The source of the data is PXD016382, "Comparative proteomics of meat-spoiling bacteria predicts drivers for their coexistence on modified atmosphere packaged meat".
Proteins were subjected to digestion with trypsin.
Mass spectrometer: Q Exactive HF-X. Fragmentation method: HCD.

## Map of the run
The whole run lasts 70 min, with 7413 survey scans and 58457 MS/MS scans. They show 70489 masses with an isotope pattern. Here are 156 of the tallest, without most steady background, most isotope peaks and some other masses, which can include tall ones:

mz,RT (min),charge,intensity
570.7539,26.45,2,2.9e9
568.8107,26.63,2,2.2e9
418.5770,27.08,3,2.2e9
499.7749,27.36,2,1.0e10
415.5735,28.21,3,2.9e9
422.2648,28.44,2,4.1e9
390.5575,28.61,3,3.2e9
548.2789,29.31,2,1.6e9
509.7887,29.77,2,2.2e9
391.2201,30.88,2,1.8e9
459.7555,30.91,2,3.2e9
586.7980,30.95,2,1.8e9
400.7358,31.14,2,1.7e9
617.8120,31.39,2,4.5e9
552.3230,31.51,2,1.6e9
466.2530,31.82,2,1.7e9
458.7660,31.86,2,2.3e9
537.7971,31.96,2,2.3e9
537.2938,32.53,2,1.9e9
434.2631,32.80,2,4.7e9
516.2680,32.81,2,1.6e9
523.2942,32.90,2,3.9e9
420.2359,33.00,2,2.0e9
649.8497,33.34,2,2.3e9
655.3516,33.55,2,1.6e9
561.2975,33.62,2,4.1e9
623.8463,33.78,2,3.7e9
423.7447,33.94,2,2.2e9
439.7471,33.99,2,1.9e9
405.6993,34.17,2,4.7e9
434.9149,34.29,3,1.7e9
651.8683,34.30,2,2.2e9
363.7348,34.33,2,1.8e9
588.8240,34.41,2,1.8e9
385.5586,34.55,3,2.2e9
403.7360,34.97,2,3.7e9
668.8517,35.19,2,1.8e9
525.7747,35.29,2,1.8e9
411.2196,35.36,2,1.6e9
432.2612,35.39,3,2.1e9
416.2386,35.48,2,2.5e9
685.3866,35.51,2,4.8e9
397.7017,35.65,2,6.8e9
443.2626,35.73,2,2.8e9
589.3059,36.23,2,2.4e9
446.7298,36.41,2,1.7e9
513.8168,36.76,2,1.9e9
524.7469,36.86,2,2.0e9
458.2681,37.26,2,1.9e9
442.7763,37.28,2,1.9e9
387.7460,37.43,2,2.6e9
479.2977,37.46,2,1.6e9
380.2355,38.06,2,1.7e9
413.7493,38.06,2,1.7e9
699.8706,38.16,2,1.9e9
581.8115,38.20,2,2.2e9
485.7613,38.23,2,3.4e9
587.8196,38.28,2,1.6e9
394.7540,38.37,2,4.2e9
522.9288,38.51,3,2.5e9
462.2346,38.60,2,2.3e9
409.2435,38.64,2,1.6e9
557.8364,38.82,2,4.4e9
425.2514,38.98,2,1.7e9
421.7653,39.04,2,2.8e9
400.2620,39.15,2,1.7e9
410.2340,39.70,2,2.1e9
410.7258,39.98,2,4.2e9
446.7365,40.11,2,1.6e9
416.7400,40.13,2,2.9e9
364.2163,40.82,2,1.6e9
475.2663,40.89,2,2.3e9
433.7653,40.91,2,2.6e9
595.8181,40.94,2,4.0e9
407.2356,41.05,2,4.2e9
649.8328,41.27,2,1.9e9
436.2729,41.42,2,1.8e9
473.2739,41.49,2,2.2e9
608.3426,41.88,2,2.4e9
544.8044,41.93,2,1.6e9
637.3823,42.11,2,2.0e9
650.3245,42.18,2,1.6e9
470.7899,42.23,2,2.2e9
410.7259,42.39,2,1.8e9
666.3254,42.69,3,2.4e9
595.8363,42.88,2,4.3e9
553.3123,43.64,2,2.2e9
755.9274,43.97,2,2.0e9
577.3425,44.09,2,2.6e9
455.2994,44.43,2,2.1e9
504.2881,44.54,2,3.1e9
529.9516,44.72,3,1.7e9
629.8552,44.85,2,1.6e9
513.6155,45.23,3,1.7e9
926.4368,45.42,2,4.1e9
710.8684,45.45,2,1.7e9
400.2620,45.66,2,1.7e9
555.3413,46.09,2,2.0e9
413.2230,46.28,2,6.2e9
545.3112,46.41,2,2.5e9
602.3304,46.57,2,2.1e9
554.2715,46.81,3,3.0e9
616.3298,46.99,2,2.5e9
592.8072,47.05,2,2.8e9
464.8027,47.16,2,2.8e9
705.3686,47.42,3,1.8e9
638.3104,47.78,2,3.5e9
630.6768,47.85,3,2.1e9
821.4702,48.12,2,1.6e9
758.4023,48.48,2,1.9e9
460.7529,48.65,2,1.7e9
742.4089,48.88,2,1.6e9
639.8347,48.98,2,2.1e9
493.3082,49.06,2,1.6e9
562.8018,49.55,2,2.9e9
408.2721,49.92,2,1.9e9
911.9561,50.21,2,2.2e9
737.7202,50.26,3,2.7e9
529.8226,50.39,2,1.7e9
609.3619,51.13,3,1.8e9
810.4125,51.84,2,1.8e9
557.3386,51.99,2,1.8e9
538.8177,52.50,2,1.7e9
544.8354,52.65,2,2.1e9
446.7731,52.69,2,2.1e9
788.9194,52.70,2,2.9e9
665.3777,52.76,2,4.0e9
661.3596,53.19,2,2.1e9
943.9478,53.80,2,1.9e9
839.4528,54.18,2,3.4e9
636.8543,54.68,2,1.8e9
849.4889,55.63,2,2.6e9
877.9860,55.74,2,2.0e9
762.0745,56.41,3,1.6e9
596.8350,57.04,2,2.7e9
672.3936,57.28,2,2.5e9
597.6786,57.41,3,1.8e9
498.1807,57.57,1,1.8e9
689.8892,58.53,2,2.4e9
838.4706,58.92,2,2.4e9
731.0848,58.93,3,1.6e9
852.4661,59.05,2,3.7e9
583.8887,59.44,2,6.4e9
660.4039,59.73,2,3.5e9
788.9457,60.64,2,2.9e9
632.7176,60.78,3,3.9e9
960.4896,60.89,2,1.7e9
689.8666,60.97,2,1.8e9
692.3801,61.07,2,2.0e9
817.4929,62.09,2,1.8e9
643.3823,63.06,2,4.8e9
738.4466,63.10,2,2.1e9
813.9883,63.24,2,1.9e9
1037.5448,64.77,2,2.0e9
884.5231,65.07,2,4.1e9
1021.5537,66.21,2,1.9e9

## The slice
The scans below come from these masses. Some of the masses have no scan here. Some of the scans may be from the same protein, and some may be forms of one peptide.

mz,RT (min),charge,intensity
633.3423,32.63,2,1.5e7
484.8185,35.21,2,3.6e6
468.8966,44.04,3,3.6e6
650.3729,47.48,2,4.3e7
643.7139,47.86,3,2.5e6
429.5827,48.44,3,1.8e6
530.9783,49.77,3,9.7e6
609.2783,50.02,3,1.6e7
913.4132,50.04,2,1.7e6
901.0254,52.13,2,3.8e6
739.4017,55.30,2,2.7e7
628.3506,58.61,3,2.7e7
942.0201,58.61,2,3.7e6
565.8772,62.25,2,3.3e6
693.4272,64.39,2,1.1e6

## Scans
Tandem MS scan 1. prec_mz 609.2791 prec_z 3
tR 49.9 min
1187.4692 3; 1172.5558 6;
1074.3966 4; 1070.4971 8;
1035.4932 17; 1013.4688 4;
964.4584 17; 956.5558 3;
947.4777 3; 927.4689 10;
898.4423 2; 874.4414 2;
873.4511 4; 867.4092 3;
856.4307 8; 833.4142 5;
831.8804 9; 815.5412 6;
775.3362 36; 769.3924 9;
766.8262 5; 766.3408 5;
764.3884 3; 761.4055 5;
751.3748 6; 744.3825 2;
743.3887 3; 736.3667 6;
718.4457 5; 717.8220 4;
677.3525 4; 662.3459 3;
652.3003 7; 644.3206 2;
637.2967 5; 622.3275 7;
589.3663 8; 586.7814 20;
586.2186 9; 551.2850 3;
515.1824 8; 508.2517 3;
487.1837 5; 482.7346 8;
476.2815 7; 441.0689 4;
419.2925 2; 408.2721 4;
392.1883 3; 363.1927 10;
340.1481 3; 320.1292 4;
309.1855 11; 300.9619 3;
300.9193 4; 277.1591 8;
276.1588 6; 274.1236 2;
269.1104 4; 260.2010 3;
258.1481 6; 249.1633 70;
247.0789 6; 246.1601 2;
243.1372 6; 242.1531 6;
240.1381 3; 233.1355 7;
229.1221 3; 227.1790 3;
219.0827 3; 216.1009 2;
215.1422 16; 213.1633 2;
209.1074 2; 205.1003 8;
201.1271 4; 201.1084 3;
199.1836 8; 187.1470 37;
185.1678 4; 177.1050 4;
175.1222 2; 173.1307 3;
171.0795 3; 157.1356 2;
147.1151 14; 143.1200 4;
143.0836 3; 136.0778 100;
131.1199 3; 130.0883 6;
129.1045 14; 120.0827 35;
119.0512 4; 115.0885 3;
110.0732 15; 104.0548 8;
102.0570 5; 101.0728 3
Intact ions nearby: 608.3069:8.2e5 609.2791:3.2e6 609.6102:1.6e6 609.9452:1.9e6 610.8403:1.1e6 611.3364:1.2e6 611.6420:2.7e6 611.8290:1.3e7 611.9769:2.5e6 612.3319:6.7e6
Peptide: YIDMMHAMNNELSEK
Confidence in the match: high
From: DegV family protein (CNY62_10915, A0A1D2KZS7)
What each peak is:
| m/z | ion |
|---|---|
| 147.1151 | y1 |
| 276.1588 | y2 |
| 363.1927 | y3 |
| 476.2815 | y4 |
| 833.4142 | y7 |
| 964.4584 | y8 |
| 482.7346 | y8^2+ |
| 1035.4932 | y9 |
| 1172.5558 | y10 |
| 586.7814 | y10^2+ |
| 652.3003 | y11^2+ |
| 717.8220 | y12^2+ |
| 775.3362 | y13^2+ |
| 831.8804 | y14^2+ |
| 277.1591 | b2 |
| 392.1883 | b3 |
| 129.1045 | y1-H2O |
| 130.0883 | y1-NH3 |
| 258.1481 | y2-H2O |
| 766.8262 | b13-H2O^2+ |
| 249.1633 | a2 |
| 173.1307 | int. LS-CO |
| 201.1271 | int. LS |
| 209.1074 | int. HA |
| 215.1422 | int. EL-CO |
| 219.0827 | int. DM-CO |
| 229.1221 | int. ID |
| 243.1372 | int. EL |
| 247.0789 | int. DM |
| 269.1104 | int. MH |
| 340.1481 | int. MHA |
| 515.1824 | int. DMMH |
| 102.0570 | imm E |
| 104.0548 | imm M |
| 110.0732 | imm H |
| 136.0778 | imm Y |

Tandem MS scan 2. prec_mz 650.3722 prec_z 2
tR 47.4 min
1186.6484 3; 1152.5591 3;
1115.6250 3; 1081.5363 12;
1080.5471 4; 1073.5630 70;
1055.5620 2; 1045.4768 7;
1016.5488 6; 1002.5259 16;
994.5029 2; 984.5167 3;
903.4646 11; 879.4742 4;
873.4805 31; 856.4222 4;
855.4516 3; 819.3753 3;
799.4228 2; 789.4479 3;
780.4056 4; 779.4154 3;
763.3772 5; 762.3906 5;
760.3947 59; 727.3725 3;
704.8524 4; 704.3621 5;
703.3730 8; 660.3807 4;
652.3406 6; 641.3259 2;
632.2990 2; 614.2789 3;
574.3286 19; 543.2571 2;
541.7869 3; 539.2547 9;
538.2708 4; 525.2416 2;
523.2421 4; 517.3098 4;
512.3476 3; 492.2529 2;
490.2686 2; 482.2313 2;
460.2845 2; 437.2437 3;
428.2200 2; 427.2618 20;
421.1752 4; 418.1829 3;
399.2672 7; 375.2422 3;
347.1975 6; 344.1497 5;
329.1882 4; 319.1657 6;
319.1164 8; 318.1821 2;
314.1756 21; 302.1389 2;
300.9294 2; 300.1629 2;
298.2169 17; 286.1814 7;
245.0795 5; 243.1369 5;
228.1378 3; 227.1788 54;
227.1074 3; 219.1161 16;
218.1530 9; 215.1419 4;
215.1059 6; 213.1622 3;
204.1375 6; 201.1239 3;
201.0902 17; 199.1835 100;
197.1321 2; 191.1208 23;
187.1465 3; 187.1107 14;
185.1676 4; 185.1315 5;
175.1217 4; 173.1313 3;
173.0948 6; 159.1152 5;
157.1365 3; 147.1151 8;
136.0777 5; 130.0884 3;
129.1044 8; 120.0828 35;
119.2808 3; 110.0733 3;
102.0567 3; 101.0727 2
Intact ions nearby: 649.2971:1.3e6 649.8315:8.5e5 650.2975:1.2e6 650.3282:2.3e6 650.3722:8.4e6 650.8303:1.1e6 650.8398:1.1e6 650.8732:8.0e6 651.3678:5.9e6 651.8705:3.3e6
Peptide: LIAELGEGGLEAK
Confidence in the match: high
From: DegV family protein (CNY62_10915, A0A1D2KZS7)
What each peak is:
| m/z | ion |
|---|---|
| 147.1151 | y1 |
| 218.1530 | y2 |
| 347.1975 | y3 |
| 460.2845 | y4 |
| 517.3098 | y5 |
| 574.3286 | y6 |
| 703.3730 | y7 |
| 760.3947 | y8 |
| 873.4805 | y9 |
| 437.2437 | y9^2+ |
| 1002.5259 | y10 |
| 1073.5630 | y11 |
| 1186.6484 | y12 |
| 227.1788 | b2 |
| 298.2169 | b3 |
| 427.2618 | b4 |
| 129.1044 | y1-H2O |
| 130.0884 | y1-NH3 |
| 201.1239 | y2-NH3 |
| 329.1882 | y3-H2O |
| 984.5167 | y10-H2O |
| 1055.5620 | y11-H2O |
| 199.1835 | a2 |
| 157.1365 | int. IA-CO |
| 173.0948 | int. AE-CO |
| 185.1315 | int. IA |
| 201.0902 | int. AE |
| 215.1419 | int. EL-CO |
| 228.1378 | int. GGL |
| 243.1369 | int. EL |
| 314.1756 | int. IAE |
| 102.0567 | imm E |
Another precursor seems to contribute: SVVINEAVDLSR [z=2] - y1 175.1217, b2 187.1107, b3 286.1814, y3 375.2422, b4 399.2672, y4 490.2686, y6 660.3807, y8 903.4646, y9 1016.5488, y10 1115.6250

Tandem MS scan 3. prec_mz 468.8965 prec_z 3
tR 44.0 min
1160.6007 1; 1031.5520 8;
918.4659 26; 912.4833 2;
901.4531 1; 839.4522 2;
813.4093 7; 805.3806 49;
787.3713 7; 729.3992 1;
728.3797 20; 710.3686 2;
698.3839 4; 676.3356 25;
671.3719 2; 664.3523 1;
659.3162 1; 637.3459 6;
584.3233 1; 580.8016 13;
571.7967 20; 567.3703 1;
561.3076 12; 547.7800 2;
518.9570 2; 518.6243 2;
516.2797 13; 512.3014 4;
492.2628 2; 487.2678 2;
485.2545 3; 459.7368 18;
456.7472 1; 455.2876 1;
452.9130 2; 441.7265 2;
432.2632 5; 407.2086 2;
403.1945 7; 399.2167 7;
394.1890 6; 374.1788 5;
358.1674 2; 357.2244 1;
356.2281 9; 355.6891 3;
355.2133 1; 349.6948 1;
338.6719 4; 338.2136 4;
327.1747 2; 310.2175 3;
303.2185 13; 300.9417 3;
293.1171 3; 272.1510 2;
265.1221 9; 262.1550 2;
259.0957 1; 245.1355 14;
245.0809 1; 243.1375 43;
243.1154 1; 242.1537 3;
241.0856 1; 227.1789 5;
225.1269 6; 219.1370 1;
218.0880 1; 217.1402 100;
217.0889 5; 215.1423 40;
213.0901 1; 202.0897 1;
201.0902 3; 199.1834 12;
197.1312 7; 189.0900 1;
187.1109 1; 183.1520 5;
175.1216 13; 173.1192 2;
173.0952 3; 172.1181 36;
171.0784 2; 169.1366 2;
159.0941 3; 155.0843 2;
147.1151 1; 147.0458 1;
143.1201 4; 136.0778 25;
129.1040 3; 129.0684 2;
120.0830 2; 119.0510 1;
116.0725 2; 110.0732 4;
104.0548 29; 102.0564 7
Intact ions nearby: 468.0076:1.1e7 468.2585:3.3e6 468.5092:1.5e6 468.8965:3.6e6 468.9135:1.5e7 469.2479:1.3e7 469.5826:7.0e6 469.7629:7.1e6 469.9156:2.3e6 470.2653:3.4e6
Peptide: YEEAVDWIHSR
Confidence in the match: fairly high
From: Dihydrofolate synthase/folylpolyglutamate synthase (CNY62_01290, A0A1D2LS78)
What each peak is:
| m/z | ion |
|---|---|
| 175.1216 | y1 |
| 262.1550 | y2 |
| 399.2167 | y3 |
| 512.3014 | y4 |
| 698.3839 | y5 |
| 349.6948 | y5^2+ |
| 813.4093 | y6 |
| 407.2086 | y6^2+ |
| 912.4833 | y7 |
| 456.7472 | y7^2+ |
| 492.2628 | y8^2+ |
| 293.1171 | b2 |
| 547.7800 | y9-H2O^2+ |
| 265.1221 | a2 |
| 102.0564 | imm E |
| 110.0732 | imm H |
| 136.0778 | imm Y |
| 159.0941 | imm W |
Another precursor seems to contribute: MIELIEDEEKR [z=3] - b2 245.1355, y2 303.2185, b3 374.1788, y3 432.2632, b4 487.2678, y4 561.3076, y5 676.3356, b6 729.3992, y6 805.3806, y7 918.4659, y8 1031.5520, y9 1160.6007

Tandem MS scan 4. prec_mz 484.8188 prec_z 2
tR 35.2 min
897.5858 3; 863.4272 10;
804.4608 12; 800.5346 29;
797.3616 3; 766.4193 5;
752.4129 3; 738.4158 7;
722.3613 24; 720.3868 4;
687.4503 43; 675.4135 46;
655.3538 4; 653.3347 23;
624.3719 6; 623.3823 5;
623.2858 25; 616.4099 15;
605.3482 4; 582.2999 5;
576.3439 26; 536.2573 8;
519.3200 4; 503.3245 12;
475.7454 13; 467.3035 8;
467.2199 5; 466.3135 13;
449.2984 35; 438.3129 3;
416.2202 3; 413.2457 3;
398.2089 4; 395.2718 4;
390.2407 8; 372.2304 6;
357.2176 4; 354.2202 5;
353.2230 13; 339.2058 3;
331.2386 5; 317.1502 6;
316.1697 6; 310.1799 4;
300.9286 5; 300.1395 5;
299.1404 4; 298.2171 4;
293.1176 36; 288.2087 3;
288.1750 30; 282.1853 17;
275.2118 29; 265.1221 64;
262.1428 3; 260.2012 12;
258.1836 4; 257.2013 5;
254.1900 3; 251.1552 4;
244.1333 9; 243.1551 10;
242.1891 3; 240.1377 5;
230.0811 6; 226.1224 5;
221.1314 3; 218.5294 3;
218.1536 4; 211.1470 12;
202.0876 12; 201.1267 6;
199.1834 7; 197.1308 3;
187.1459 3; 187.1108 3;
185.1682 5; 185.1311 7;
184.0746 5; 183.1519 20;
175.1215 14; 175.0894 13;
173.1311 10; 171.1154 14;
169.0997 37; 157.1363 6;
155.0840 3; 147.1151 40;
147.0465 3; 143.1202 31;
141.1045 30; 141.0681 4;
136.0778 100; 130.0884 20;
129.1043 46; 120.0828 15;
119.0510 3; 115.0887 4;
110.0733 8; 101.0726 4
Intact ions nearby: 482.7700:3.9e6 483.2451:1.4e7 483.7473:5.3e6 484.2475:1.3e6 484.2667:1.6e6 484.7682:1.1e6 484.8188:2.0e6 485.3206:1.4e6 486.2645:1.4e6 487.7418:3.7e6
Peptide: (pyro)-QLKLIKDK
Confidence in the match: medium
From: CclH (cclH, E1U2S7, Carnobacterium maltaromaticum), if the peptide is right
What each peak is:
| m/z | ion |
|---|---|
| 147.1151 | y1 |
| 262.1428 | y2 |
| 390.2407 | y3 |
| 503.3245 | y4 |
| 616.4099 | y5 |
| 353.2230 | b3 |
| 129.1043 | y1-H2O |
| 130.0884 | y1-NH3 |
| 244.1333 | y2-H2O |
| 372.2304 | y3-H2O |
| 197.1308 | a2 |
| 101.0726 | imm Q |

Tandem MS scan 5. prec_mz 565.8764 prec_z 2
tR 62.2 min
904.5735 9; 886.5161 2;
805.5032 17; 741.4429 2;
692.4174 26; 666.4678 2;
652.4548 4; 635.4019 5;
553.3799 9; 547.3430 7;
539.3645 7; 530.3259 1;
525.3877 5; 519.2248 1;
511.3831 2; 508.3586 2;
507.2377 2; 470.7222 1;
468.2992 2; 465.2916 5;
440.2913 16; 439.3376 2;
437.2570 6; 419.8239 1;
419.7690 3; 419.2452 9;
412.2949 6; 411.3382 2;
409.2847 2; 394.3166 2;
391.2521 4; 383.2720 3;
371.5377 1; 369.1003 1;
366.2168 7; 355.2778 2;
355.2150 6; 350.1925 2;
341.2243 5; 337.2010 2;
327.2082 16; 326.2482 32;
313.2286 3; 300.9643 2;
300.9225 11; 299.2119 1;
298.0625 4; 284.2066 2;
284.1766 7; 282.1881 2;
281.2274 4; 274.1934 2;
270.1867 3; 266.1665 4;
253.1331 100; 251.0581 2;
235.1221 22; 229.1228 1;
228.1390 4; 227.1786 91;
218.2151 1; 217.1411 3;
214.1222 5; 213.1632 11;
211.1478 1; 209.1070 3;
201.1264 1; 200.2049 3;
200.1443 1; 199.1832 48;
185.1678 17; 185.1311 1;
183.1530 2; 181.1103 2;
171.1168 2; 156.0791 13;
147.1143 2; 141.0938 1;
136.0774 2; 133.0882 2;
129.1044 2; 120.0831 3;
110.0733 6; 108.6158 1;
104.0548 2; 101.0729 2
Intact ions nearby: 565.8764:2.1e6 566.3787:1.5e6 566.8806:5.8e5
Peptide: LLVLGGIVIPH
Confidence in the match: high
From: 2-C-methyl-D-erythritol 2,4-cyclodiphosphate synthase (ispF, A0A1D2JVB8)
What each peak is:
| m/z | ion |
|---|---|
| 156.0791 | y1 |
| 253.1331 | y2 |
| 366.2168 | y3 |
| 465.2916 | y4 |
| 635.4019 | y6 |
| 692.4174 | y7 |
| 805.5032 | y8 |
| 904.5735 | y9 |
| 227.1786 | b2 |
| 326.2482 | b3 |
| 439.3376 | b4 |
| 553.3799 | b6 |
| 666.4678 | b7 |
| 235.1221 | y2-H2O |
| 199.1832 | a2 |
| 411.3382 | a4 |
| 171.1168 | int. LG |
| 183.1530 | int. IP-CO |
| 185.1678 | int. LV-CO |
| 211.1478 | int. IP |
| 213.1632 | int. LV |
| 228.1390 | int. LGG |
| 270.1867 | int. VLG |
| 327.2082 | int. VLGG |
| 341.2243 | int. LGGI |
| 383.2720 | int. LVLG |
| 110.0733 | imm H |

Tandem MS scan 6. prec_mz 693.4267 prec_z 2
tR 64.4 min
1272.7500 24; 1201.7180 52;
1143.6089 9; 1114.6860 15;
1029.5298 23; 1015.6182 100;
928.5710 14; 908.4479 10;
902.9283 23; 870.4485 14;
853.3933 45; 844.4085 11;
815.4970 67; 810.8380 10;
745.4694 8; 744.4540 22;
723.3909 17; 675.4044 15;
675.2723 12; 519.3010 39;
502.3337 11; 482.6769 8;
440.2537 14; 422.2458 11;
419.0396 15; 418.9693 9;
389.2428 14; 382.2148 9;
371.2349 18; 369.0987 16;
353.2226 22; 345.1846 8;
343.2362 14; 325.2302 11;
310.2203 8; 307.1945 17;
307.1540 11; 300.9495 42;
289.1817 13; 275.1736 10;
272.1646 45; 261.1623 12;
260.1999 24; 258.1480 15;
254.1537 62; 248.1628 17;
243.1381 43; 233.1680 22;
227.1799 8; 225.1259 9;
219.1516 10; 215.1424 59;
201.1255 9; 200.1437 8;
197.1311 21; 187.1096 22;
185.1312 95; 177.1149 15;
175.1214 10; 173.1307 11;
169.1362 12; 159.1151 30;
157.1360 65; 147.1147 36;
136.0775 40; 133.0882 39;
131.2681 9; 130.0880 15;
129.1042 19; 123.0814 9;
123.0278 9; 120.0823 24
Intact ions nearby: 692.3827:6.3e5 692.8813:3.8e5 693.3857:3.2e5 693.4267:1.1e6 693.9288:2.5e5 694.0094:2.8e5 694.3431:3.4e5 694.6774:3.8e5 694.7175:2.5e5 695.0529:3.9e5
Peptide: IASVSIAELLELK
Confidence in the match: high
From: DNA-3-methyladenine glycosylase II (CNY62_12295, A0A1D2LWE3)
What each peak is:
| m/z | ion |
|---|---|
| 147.1147 | y1 |
| 260.1999 | y2 |
| 389.2428 | y3 |
| 502.3337 | y4 |
| 744.4540 | y6 |
| 815.4970 | y7 |
| 928.5710 | y8 |
| 1015.6182 | y9 |
| 1114.6860 | y10 |
| 1201.7180 | y11 |
| 1272.7500 | y12 |
| 185.1312 | b2 |
| 272.1646 | b3 |
| 371.2349 | b4 |
| 129.1042 | y1-H2O |
| 130.0880 | y1-NH3 |
| 254.1537 | b3-H2O |
| 353.2226 | b4-H2O |
| 440.2537 | b5-H2O |
| 157.1360 | a2 |
| 343.2362 | a4 |
| 159.1151 | int. SV-CO |
| 173.1307 | int. SI-CO |
| 187.1096 | int. SV |
| 201.1255 | int. SI |
| 215.1424 | int. EL-CO |
| 225.1259 | int. EL-H2O |
| 227.1799 | int. LL |
| 243.1381 | int. EL |
| 258.1480 | int. ASV |

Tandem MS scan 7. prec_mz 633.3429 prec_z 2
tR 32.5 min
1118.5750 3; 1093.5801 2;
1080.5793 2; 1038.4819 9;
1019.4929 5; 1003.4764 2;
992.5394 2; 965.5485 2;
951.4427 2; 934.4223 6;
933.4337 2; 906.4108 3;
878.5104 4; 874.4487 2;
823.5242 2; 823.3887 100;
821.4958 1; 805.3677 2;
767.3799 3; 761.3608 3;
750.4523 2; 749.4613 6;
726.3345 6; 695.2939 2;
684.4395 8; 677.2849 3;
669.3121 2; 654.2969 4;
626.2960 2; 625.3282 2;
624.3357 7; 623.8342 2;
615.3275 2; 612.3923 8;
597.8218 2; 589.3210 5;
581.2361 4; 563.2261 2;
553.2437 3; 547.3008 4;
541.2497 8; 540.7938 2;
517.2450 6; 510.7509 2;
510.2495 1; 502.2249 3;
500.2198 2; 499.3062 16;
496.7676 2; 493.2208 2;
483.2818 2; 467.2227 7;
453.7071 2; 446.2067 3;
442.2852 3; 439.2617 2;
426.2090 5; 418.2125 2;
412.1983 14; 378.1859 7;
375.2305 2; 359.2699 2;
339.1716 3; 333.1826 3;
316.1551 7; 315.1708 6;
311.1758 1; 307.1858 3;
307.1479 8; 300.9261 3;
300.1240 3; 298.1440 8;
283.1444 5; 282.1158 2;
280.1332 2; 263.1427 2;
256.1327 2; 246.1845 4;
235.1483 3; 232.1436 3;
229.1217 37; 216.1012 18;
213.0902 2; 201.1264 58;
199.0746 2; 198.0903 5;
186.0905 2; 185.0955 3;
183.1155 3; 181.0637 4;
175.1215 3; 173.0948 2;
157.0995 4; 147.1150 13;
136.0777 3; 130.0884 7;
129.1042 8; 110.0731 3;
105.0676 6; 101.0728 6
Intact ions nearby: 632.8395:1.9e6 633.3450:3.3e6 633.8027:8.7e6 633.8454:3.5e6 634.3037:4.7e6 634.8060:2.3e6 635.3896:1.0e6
Peptide: ATTNEHLGPIGR
Confidence in the match: fairly high
From: 2-C-methyl-D-erythritol 2,4-cyclodiphosphate synthase (ispF, A0A1D2JVB8)
What each peak is:
| m/z | ion |
|---|---|
| 175.1215 | y1 |
| 232.1436 | y2 |
| 442.2852 | y4 |
| 499.3062 | y5 |
| 612.3923 | y6 |
| 749.4613 | y7 |
| 375.2305 | y7^2+ |
| 992.5394 | y9 |
| 496.7676 | y9^2+ |
| 1093.5801 | y10 |
| 547.3008 | y10^2+ |
| 597.8218 | y11^2+ |
| 173.0948 | b2 |
| 654.2969 | b6 |
| 767.3799 | b7 |
| 256.1327 | b3-H2O |
| 626.2960 | a6 |
| 624.3357 | precursor-H2O^2+ |
| 110.0731 | imm H |
Another precursor seems to contribute: SPDSGHPVELVK [z=2] - y1 147.1150, b2 185.0955, y2 246.1845, b3 300.1240, y3 359.2699, b6 581.2361, y6 684.4395, y7 821.4958, b9 906.4108, b10 1019.4929, y10 1080.5793

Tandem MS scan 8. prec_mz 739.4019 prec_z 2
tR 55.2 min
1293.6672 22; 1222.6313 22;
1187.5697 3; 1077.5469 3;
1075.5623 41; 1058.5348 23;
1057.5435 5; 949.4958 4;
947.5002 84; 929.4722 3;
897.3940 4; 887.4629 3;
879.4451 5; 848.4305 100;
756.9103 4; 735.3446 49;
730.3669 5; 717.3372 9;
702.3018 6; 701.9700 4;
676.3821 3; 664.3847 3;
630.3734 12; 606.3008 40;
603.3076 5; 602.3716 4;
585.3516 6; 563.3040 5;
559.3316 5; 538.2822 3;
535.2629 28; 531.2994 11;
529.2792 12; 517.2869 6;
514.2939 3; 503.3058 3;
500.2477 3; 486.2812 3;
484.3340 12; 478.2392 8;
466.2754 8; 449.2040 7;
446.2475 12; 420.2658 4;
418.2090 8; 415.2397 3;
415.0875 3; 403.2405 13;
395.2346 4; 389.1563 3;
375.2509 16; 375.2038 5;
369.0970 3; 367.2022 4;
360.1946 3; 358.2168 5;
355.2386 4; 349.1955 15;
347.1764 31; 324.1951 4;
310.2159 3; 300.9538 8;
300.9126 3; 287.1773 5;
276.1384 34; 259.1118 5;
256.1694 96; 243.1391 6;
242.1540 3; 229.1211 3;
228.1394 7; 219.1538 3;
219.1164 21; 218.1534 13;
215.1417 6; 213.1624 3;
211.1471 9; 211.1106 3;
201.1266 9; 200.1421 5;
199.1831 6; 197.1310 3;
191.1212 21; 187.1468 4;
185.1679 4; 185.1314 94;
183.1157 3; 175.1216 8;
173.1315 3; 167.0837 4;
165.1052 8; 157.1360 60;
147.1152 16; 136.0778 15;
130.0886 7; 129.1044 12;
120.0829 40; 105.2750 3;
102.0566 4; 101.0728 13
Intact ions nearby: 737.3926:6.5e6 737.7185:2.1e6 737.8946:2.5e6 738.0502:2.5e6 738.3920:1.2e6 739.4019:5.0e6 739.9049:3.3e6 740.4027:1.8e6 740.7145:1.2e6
Peptide: ALAFQVIEAGEMAK
Confidence in the match: high
From: DegV family protein (CNY62_10915, A0A1D2KZS7)
What each peak is:
| m/z | ion |
|---|---|
| 147.1152 | y1 |
| 218.1534 | y2 |
| 349.1955 | y3 |
| 478.2392 | y4 |
| 535.2629 | y5 |
| 606.3008 | y6 |
| 735.3446 | y7 |
| 848.4305 | y8 |
| 947.5002 | y9 |
| 1075.5623 | y10 |
| 538.2822 | y10^2+ |
| 1222.6313 | y11 |
| 1293.6672 | y12 |
| 185.1314 | b2 |
| 256.1694 | b3 |
| 403.2405 | b4 |
| 531.2994 | b5 |
| 630.3734 | b6 |
| 129.1044 | y1-H2O |
| 130.0886 | y1-NH3 |
| 200.1421 | y2-H2O |
| 201.1266 | y2-NH3 |
| 717.3372 | y7-H2O |
| 1057.5435 | y10-H2O |
| 1058.5348 | y10-NH3 |
| 529.2792 | y10-H2O^2+ |
| 603.3076 | y11-NH3^2+ |
| 157.1360 | a2 |
| 503.3058 | a5 |
| 602.3716 | a6 |
| 185.1679 | int. VI-CO |
| 191.1212 | int. AF-CO |
| 213.1624 | int. VI |
| 215.1417 | int. IE-CO |
| 219.1164 | int. AF |
| 228.1394 | int. QV |
| 243.1391 | int. IE |
| 276.1384 | int. FQ |
| 347.1764 | int. AFQ |
| 389.1563 | int. AGEM |
| 446.2475 | int. AFQV |
| 101.0728 | imm Q |
| 102.0566 | imm E |
| 120.0829 | imm F |

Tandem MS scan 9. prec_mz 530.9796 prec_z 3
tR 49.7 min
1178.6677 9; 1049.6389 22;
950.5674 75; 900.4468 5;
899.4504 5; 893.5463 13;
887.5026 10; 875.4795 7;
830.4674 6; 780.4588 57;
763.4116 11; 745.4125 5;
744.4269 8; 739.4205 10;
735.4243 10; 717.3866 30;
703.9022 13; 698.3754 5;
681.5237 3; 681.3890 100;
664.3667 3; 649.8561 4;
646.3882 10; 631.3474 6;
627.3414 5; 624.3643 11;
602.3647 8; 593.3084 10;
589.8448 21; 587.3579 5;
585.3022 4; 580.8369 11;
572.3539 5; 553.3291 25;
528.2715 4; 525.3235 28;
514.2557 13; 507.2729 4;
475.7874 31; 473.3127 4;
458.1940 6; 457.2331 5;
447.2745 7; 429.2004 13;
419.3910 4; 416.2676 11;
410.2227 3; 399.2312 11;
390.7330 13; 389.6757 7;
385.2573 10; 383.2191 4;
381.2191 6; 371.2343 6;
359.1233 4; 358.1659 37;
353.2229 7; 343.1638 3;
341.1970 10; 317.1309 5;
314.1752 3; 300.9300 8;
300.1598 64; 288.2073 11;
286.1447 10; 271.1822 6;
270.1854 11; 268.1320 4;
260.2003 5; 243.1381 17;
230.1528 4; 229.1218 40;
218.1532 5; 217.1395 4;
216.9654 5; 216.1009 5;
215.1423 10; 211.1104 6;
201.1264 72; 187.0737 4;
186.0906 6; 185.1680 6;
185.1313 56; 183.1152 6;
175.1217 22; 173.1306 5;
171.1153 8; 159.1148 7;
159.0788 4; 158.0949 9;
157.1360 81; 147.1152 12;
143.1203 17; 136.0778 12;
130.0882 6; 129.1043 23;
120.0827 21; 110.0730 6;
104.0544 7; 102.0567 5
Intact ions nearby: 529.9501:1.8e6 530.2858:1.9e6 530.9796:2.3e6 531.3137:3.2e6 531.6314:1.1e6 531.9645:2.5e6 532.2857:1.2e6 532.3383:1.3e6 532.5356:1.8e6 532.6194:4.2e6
Peptide: LADIEVGLVGAHQLR
Confidence in the match: high
From: Dihydrofolate synthase/folylpolyglutamate synthase (CNY62_01290, A0A1D2LS78)
What each peak is:
| m/z | ion |
|---|---|
| 175.1217 | y1 |
| 288.2073 | y2 |
| 416.2676 | y3 |
| 553.3291 | y4 |
| 624.3643 | y5 |
| 681.3890 | y6 |
| 341.1970 | y6^2+ |
| 780.4588 | y7 |
| 390.7330 | y7^2+ |
| 893.5463 | y8 |
| 447.2745 | y8^2+ |
| 950.5674 | y9 |
| 475.7874 | y9^2+ |
| 1049.6389 | y10 |
| 525.3235 | y10^2+ |
| 589.8448 | y11^2+ |
| 646.3882 | y12^2+ |
| 703.9022 | y13^2+ |
| 739.4205 | y14^2+ |
| 185.1313 | b2 |
| 300.1598 | b3 |
| 698.3754 | b7 |
| 158.0949 | y1-NH3 |
| 271.1822 | y2-NH3 |
| 664.3667 | y6-NH3 |
| 580.8369 | y11-H2O^2+ |
| 157.1360 | a2 |
| 143.1203 | int. GL-CO |
| 159.0788 | int. AD-CO |
| 171.1153 | int. GL |
| 187.0737 | int. AD |
| 201.1264 | int. DI-CO |
| 215.1423 | int. IE-CO |
| 229.1218 | int. DI |
| 243.1381 | int. IE |
| 268.1320 | int. EVG-H2O |
| 270.1854 | int. VGL |
| 286.1447 | int. EVG |
| 358.1659 | int. DIE |
| 399.2312 | int. IEVG |
| 457.2331 | int. DIEV |
| 102.0567 | imm E |
| 110.0730 | imm H |
Another precursor seems to contribute: TKFSELGLDENVLK [z=3] - y1 147.1152, b2 230.1528, y2 260.2003, y4 473.3127, y6 717.3866, b7 763.4116, y8 887.5026

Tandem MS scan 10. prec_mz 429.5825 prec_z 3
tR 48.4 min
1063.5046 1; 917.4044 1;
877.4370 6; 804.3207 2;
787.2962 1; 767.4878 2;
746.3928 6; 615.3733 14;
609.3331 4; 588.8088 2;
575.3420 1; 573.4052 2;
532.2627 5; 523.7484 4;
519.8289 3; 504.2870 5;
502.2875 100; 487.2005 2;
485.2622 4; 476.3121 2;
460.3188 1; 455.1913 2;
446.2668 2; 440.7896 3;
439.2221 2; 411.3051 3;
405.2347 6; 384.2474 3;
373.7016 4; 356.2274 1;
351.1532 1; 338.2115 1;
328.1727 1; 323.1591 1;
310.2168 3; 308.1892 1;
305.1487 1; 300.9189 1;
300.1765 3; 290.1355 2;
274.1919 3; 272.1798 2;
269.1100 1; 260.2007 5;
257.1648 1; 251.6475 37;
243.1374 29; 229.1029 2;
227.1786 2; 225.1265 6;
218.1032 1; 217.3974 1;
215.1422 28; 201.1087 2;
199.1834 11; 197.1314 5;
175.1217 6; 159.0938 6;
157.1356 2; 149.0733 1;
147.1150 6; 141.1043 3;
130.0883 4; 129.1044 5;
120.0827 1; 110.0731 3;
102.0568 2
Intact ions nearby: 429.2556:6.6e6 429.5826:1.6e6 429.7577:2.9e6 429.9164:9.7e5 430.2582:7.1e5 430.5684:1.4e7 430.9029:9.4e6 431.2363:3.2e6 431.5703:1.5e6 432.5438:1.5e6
Peptide: M(ox)TSAIGHLLSIK
Confidence in the match: fairly high
From: DegV family protein (CNY62_10915, A0A1D2KZS7)
What each peak is:
| m/z | ion |
|---|---|
| 147.1150 | y1 |
| 260.2007 | y2 |
| 460.3188 | y4 |
| 573.4052 | y5 |
| 767.4878 | y7 |
| 384.2474 | y7^2+ |
| 440.7896 | y8^2+ |
| 476.3121 | y9^2+ |
| 519.8289 | y10^2+ |
| 129.1044 | y1-H2O |
| 130.0883 | y1-NH3 |
| 110.0731 | imm H |

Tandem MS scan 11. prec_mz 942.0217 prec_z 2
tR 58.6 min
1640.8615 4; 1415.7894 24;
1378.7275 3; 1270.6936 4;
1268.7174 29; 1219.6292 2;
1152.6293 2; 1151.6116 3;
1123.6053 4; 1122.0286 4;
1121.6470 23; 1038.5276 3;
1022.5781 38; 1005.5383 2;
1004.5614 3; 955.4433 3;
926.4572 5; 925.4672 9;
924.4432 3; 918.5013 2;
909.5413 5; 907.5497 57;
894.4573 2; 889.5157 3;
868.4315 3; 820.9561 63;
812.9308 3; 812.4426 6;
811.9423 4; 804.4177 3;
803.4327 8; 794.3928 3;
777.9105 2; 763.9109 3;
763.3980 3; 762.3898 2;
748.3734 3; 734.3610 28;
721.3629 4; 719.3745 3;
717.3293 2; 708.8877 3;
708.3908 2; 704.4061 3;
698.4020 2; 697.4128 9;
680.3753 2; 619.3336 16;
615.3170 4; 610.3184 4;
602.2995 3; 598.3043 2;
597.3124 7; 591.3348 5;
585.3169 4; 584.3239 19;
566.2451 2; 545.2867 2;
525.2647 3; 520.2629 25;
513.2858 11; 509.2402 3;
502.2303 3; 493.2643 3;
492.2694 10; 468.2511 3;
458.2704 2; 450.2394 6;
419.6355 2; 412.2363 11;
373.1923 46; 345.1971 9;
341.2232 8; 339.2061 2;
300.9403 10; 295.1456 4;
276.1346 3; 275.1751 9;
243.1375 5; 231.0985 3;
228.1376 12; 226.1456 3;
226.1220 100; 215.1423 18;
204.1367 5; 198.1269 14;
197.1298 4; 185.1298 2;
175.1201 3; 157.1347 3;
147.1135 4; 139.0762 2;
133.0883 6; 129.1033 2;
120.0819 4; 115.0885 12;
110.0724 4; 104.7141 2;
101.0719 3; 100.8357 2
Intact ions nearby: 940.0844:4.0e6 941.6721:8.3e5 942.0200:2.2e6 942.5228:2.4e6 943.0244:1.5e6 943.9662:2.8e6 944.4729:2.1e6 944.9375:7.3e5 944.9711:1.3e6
Peptide: EIPQFFVDPIIATHAGK
Confidence in the match: high
From: DegV family protein (CNY62_10915, A0A1D2KZS7)
What each peak is:
| m/z | ion |
|---|---|
| 147.1135 | y1 |
| 204.1367 | y2 |
| 275.1751 | y3 |
| 412.2363 | y4 |
| 513.2858 | y5 |
| 584.3239 | y6 |
| 697.4128 | y7 |
| 907.5497 | y9 |
| 1022.5781 | y10 |
| 1121.6470 | y11 |
| 1268.7174 | y12 |
| 1415.7894 | y13 |
| 708.3908 | y13^2+ |
| 820.9561 | y15^2+ |
| 243.1375 | b2 |
| 468.2511 | b4 |
| 615.3170 | b5 |
| 762.3898 | b6 |
| 129.1033 | y1-H2O |
| 680.3753 | y7-NH3 |
| 1004.5614 | y10-H2O |
| 763.9109 | y14-NH3^2+ |
| 811.9423 | y15-H2O^2+ |
| 812.4426 | y15-NH3^2+ |
| 450.2394 | b4-H2O |
| 597.3124 | b5-H2O |
| 215.1423 | a2 |
| 157.1347 | int. IA-CO |
| 185.1298 | int. IA |
| 198.1269 | int. PQ-CO |
| 226.1220 | int. PQ |
| 295.1456 | int. FF |
| 339.2061 | int. IPQ |
| 373.1923 | int. PQF |
| 520.2629 | int. PQFF |
| 619.3336 | int. PQFFV |
| 734.3610 | int. PQFFVD |
| 101.0719 | imm Q |
| 110.0724 | imm H |
| 120.0819 | imm F |
| 708.8877 | y13^2+ 13C |

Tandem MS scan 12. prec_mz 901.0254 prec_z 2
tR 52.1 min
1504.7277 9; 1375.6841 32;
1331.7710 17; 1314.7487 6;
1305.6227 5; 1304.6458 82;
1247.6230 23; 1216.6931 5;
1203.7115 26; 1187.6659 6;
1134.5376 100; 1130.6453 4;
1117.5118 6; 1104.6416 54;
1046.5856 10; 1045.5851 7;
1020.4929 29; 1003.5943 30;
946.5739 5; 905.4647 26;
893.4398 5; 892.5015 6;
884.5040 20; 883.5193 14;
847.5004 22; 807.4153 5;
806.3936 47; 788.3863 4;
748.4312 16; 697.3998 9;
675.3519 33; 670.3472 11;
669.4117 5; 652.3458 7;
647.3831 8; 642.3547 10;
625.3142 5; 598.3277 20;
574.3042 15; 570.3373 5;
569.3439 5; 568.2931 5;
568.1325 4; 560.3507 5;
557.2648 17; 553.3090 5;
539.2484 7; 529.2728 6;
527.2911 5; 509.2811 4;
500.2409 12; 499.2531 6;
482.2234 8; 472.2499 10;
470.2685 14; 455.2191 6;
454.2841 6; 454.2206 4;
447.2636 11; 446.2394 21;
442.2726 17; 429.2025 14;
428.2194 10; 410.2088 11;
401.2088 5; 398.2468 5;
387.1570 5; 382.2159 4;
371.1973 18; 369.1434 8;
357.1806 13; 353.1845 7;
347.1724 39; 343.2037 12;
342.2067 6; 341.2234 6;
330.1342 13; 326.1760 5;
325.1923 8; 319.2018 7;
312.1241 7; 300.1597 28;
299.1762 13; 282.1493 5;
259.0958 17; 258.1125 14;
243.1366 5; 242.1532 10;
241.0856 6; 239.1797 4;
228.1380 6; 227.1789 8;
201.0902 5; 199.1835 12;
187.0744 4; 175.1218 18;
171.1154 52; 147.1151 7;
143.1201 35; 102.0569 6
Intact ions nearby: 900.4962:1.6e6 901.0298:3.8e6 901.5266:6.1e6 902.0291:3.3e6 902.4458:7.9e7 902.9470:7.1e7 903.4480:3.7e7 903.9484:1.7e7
Peptide: VAEGLQVTGVVTSIQTAK
Confidence in the match: high
From: Ribose-5-phosphate isomerase A (rpiA, A0A1D2L1I5)
What each peak is:
| m/z | ion |
|---|---|
| 147.1151 | y1 |
| 319.2018 | y3 |
| 447.2636 | y4 |
| 560.3507 | y5 |
| 647.3831 | y6 |
| 748.4312 | y7 |
| 847.5004 | y8 |
| 946.5739 | y9 |
| 1003.5943 | y10 |
| 1104.6416 | y11 |
| 1203.7115 | y12 |
| 1331.7710 | y13 |
| 171.1154 | b2 |
| 300.1597 | b3 |
| 357.1806 | b4 |
| 470.2685 | b5 |
| 598.3277 | b6 |
| 697.3998 | b7 |
| 1314.7487 | y13-NH3 |
| 282.1493 | b3-H2O |
| 143.1201 | a2 |
| 442.2726 | a5 |
| 570.3373 | a6 |
| 892.5015 | precursor-NH3^2+ |
| 258.1125 | int. AEG |
| 299.1762 | int. GLQ |
| 325.1923 | int. IQT-H2O |
| 341.2234 | int. LQV |
| 343.2037 | int. IQT |
| 371.1973 | int. AEGL |
| 398.2468 | int. GLQV |
| 428.2194 | int. EGLQ |
| 102.0569 | imm E |

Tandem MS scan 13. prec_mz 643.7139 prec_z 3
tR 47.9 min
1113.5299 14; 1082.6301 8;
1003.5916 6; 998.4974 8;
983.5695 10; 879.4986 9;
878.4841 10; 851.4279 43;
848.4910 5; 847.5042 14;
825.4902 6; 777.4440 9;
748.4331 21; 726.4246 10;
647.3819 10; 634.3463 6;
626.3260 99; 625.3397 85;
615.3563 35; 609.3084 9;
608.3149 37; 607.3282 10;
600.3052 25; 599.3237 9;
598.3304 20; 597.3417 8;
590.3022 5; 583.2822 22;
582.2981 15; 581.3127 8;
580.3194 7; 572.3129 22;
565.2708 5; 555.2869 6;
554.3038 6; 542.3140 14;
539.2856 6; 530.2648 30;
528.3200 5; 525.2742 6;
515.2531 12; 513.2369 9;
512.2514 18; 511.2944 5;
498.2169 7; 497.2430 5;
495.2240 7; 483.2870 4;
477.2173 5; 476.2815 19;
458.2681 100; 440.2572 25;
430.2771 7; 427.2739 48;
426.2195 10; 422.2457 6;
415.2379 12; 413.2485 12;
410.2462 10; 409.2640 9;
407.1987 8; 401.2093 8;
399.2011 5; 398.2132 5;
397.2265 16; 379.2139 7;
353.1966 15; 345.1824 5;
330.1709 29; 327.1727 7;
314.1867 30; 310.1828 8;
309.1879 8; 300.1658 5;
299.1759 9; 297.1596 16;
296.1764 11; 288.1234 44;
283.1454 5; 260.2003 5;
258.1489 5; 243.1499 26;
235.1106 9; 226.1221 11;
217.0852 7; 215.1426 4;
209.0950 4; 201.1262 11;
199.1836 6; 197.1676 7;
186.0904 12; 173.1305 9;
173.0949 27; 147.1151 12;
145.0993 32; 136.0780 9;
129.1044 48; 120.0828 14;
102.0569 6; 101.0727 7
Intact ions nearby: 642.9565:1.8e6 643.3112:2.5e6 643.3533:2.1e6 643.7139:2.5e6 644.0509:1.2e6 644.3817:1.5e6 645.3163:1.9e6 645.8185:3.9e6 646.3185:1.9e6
Compared with scan 12, the neutral mass is about 128.08 Da heavier. Recurring here: scan 12's y1, y6, y7, y8 and y10. Shifted by that mass: scan 12's b6 to 726.4246 (b7 here), b7 to 825.4902 (b8 here).
Peptide: KVAEGLQVTGVVTSIQTAK
Confidence in the match: fairly high
From: Ribose-5-phosphate isomerase A (rpiA, A0A1D2L1I5)
What each peak is:
| m/z | ion |
|---|---|
| 147.1151 | y1 |
| 647.3819 | y6 |
| 748.4331 | y7 |
| 847.5042 | y8 |
| 1003.5916 | y10 |
| 726.4246 | b7 |
| 825.4902 | b8 |
| 413.2485 | b8^2+ |
| 983.5695 | b10 |
| 1082.6301 | b11 |
| 129.1044 | y1-H2O |
| 201.1262 | y2-NH3 |
| 410.2462 | b4-H2O |
| 483.2870 | b10-H2O^2+ |
| 101.0727 | imm Q |
| 102.0569 | imm E |
Another precursor seems to contribute: TADFPELSDYK [z=2] - b2 173.0949, b3 288.1234, y2 310.1828, y7 851.4279, y8 998.4974, y9 1113.5299

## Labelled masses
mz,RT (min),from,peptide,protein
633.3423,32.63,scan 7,ATTNEHLGPIGR,ispF
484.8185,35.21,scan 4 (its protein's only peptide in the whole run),(pyro)-QLKLIKDK (uncertain),"cclH, if the peptide is right (rests on one peptide)"
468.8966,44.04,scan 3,YEEAVDWIHSR,Dihydrofolate synthase/folylpolyglutamate synthase (A0A1D2LS78)
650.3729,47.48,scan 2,LIAELGEGGLEAK,DegV family protein (A0A1D2KZS7)
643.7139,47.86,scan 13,KVAEGLQVTGVVTSIQTAK,rpiA
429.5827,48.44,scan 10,M(ox)TSAIGHLLSIK,DegV family protein (A0A1D2KZS7)
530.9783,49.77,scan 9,LADIEVGLVGAHQLR,Dihydrofolate synthase/folylpolyglutamate synthase (A0A1D2LS78)
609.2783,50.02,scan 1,YIDMMHAMNNELSEK,DegV family protein (A0A1D2KZS7)
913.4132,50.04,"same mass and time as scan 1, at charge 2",YIDMMHAMNNELSEK,DegV family protein (A0A1D2KZS7)
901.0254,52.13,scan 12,VAEGLQVTGVVTSIQTAK,rpiA
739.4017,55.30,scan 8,ALAFQVIEAGEMAK,DegV family protein (A0A1D2KZS7)
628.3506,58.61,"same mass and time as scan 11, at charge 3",EIPQFFVDPIIATHAGK,DegV family protein (A0A1D2KZS7)
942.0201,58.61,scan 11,EIPQFFVDPIIATHAGK,DegV family protein (A0A1D2KZS7)
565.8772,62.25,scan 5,LLVLGGIVIPH,ispF
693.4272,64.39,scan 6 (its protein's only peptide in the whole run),IASVSIAELLELK,DNA-3-methyladenine glycosylase II (A0A1D2LWE3) (rests on one peptide)

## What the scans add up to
- Scans 1, 2, 8, 10 and 11: 5 peptides of DegV family protein (CNY62_10915, A0A1D2KZS7). These scans cover residues 122-135, 175-199, 225-239 and 253-269 of its 279 residues.
- Scans 3 and 9: 2 peptides of Dihydrofolate synthase/folylpolyglutamate synthase (CNY62_01290, A0A1D2LS78). These scans cover residues 5-15 and 247-261 of its 435 residues.
- Scans 5 and 7: 2 peptides of 2-C-methyl-D-erythritol 2,4-cyclodiphosphate synthase (ispF, A0A1D2JVB8). These scans cover residues 19-29 and 133-144 of its 158 residues.
- Scans 12 and 13: 2 peptides of Ribose-5-phosphate isomerase A (rpiA, A0A1D2L1I5). These scans cover residues 39-57 of its 226 residues.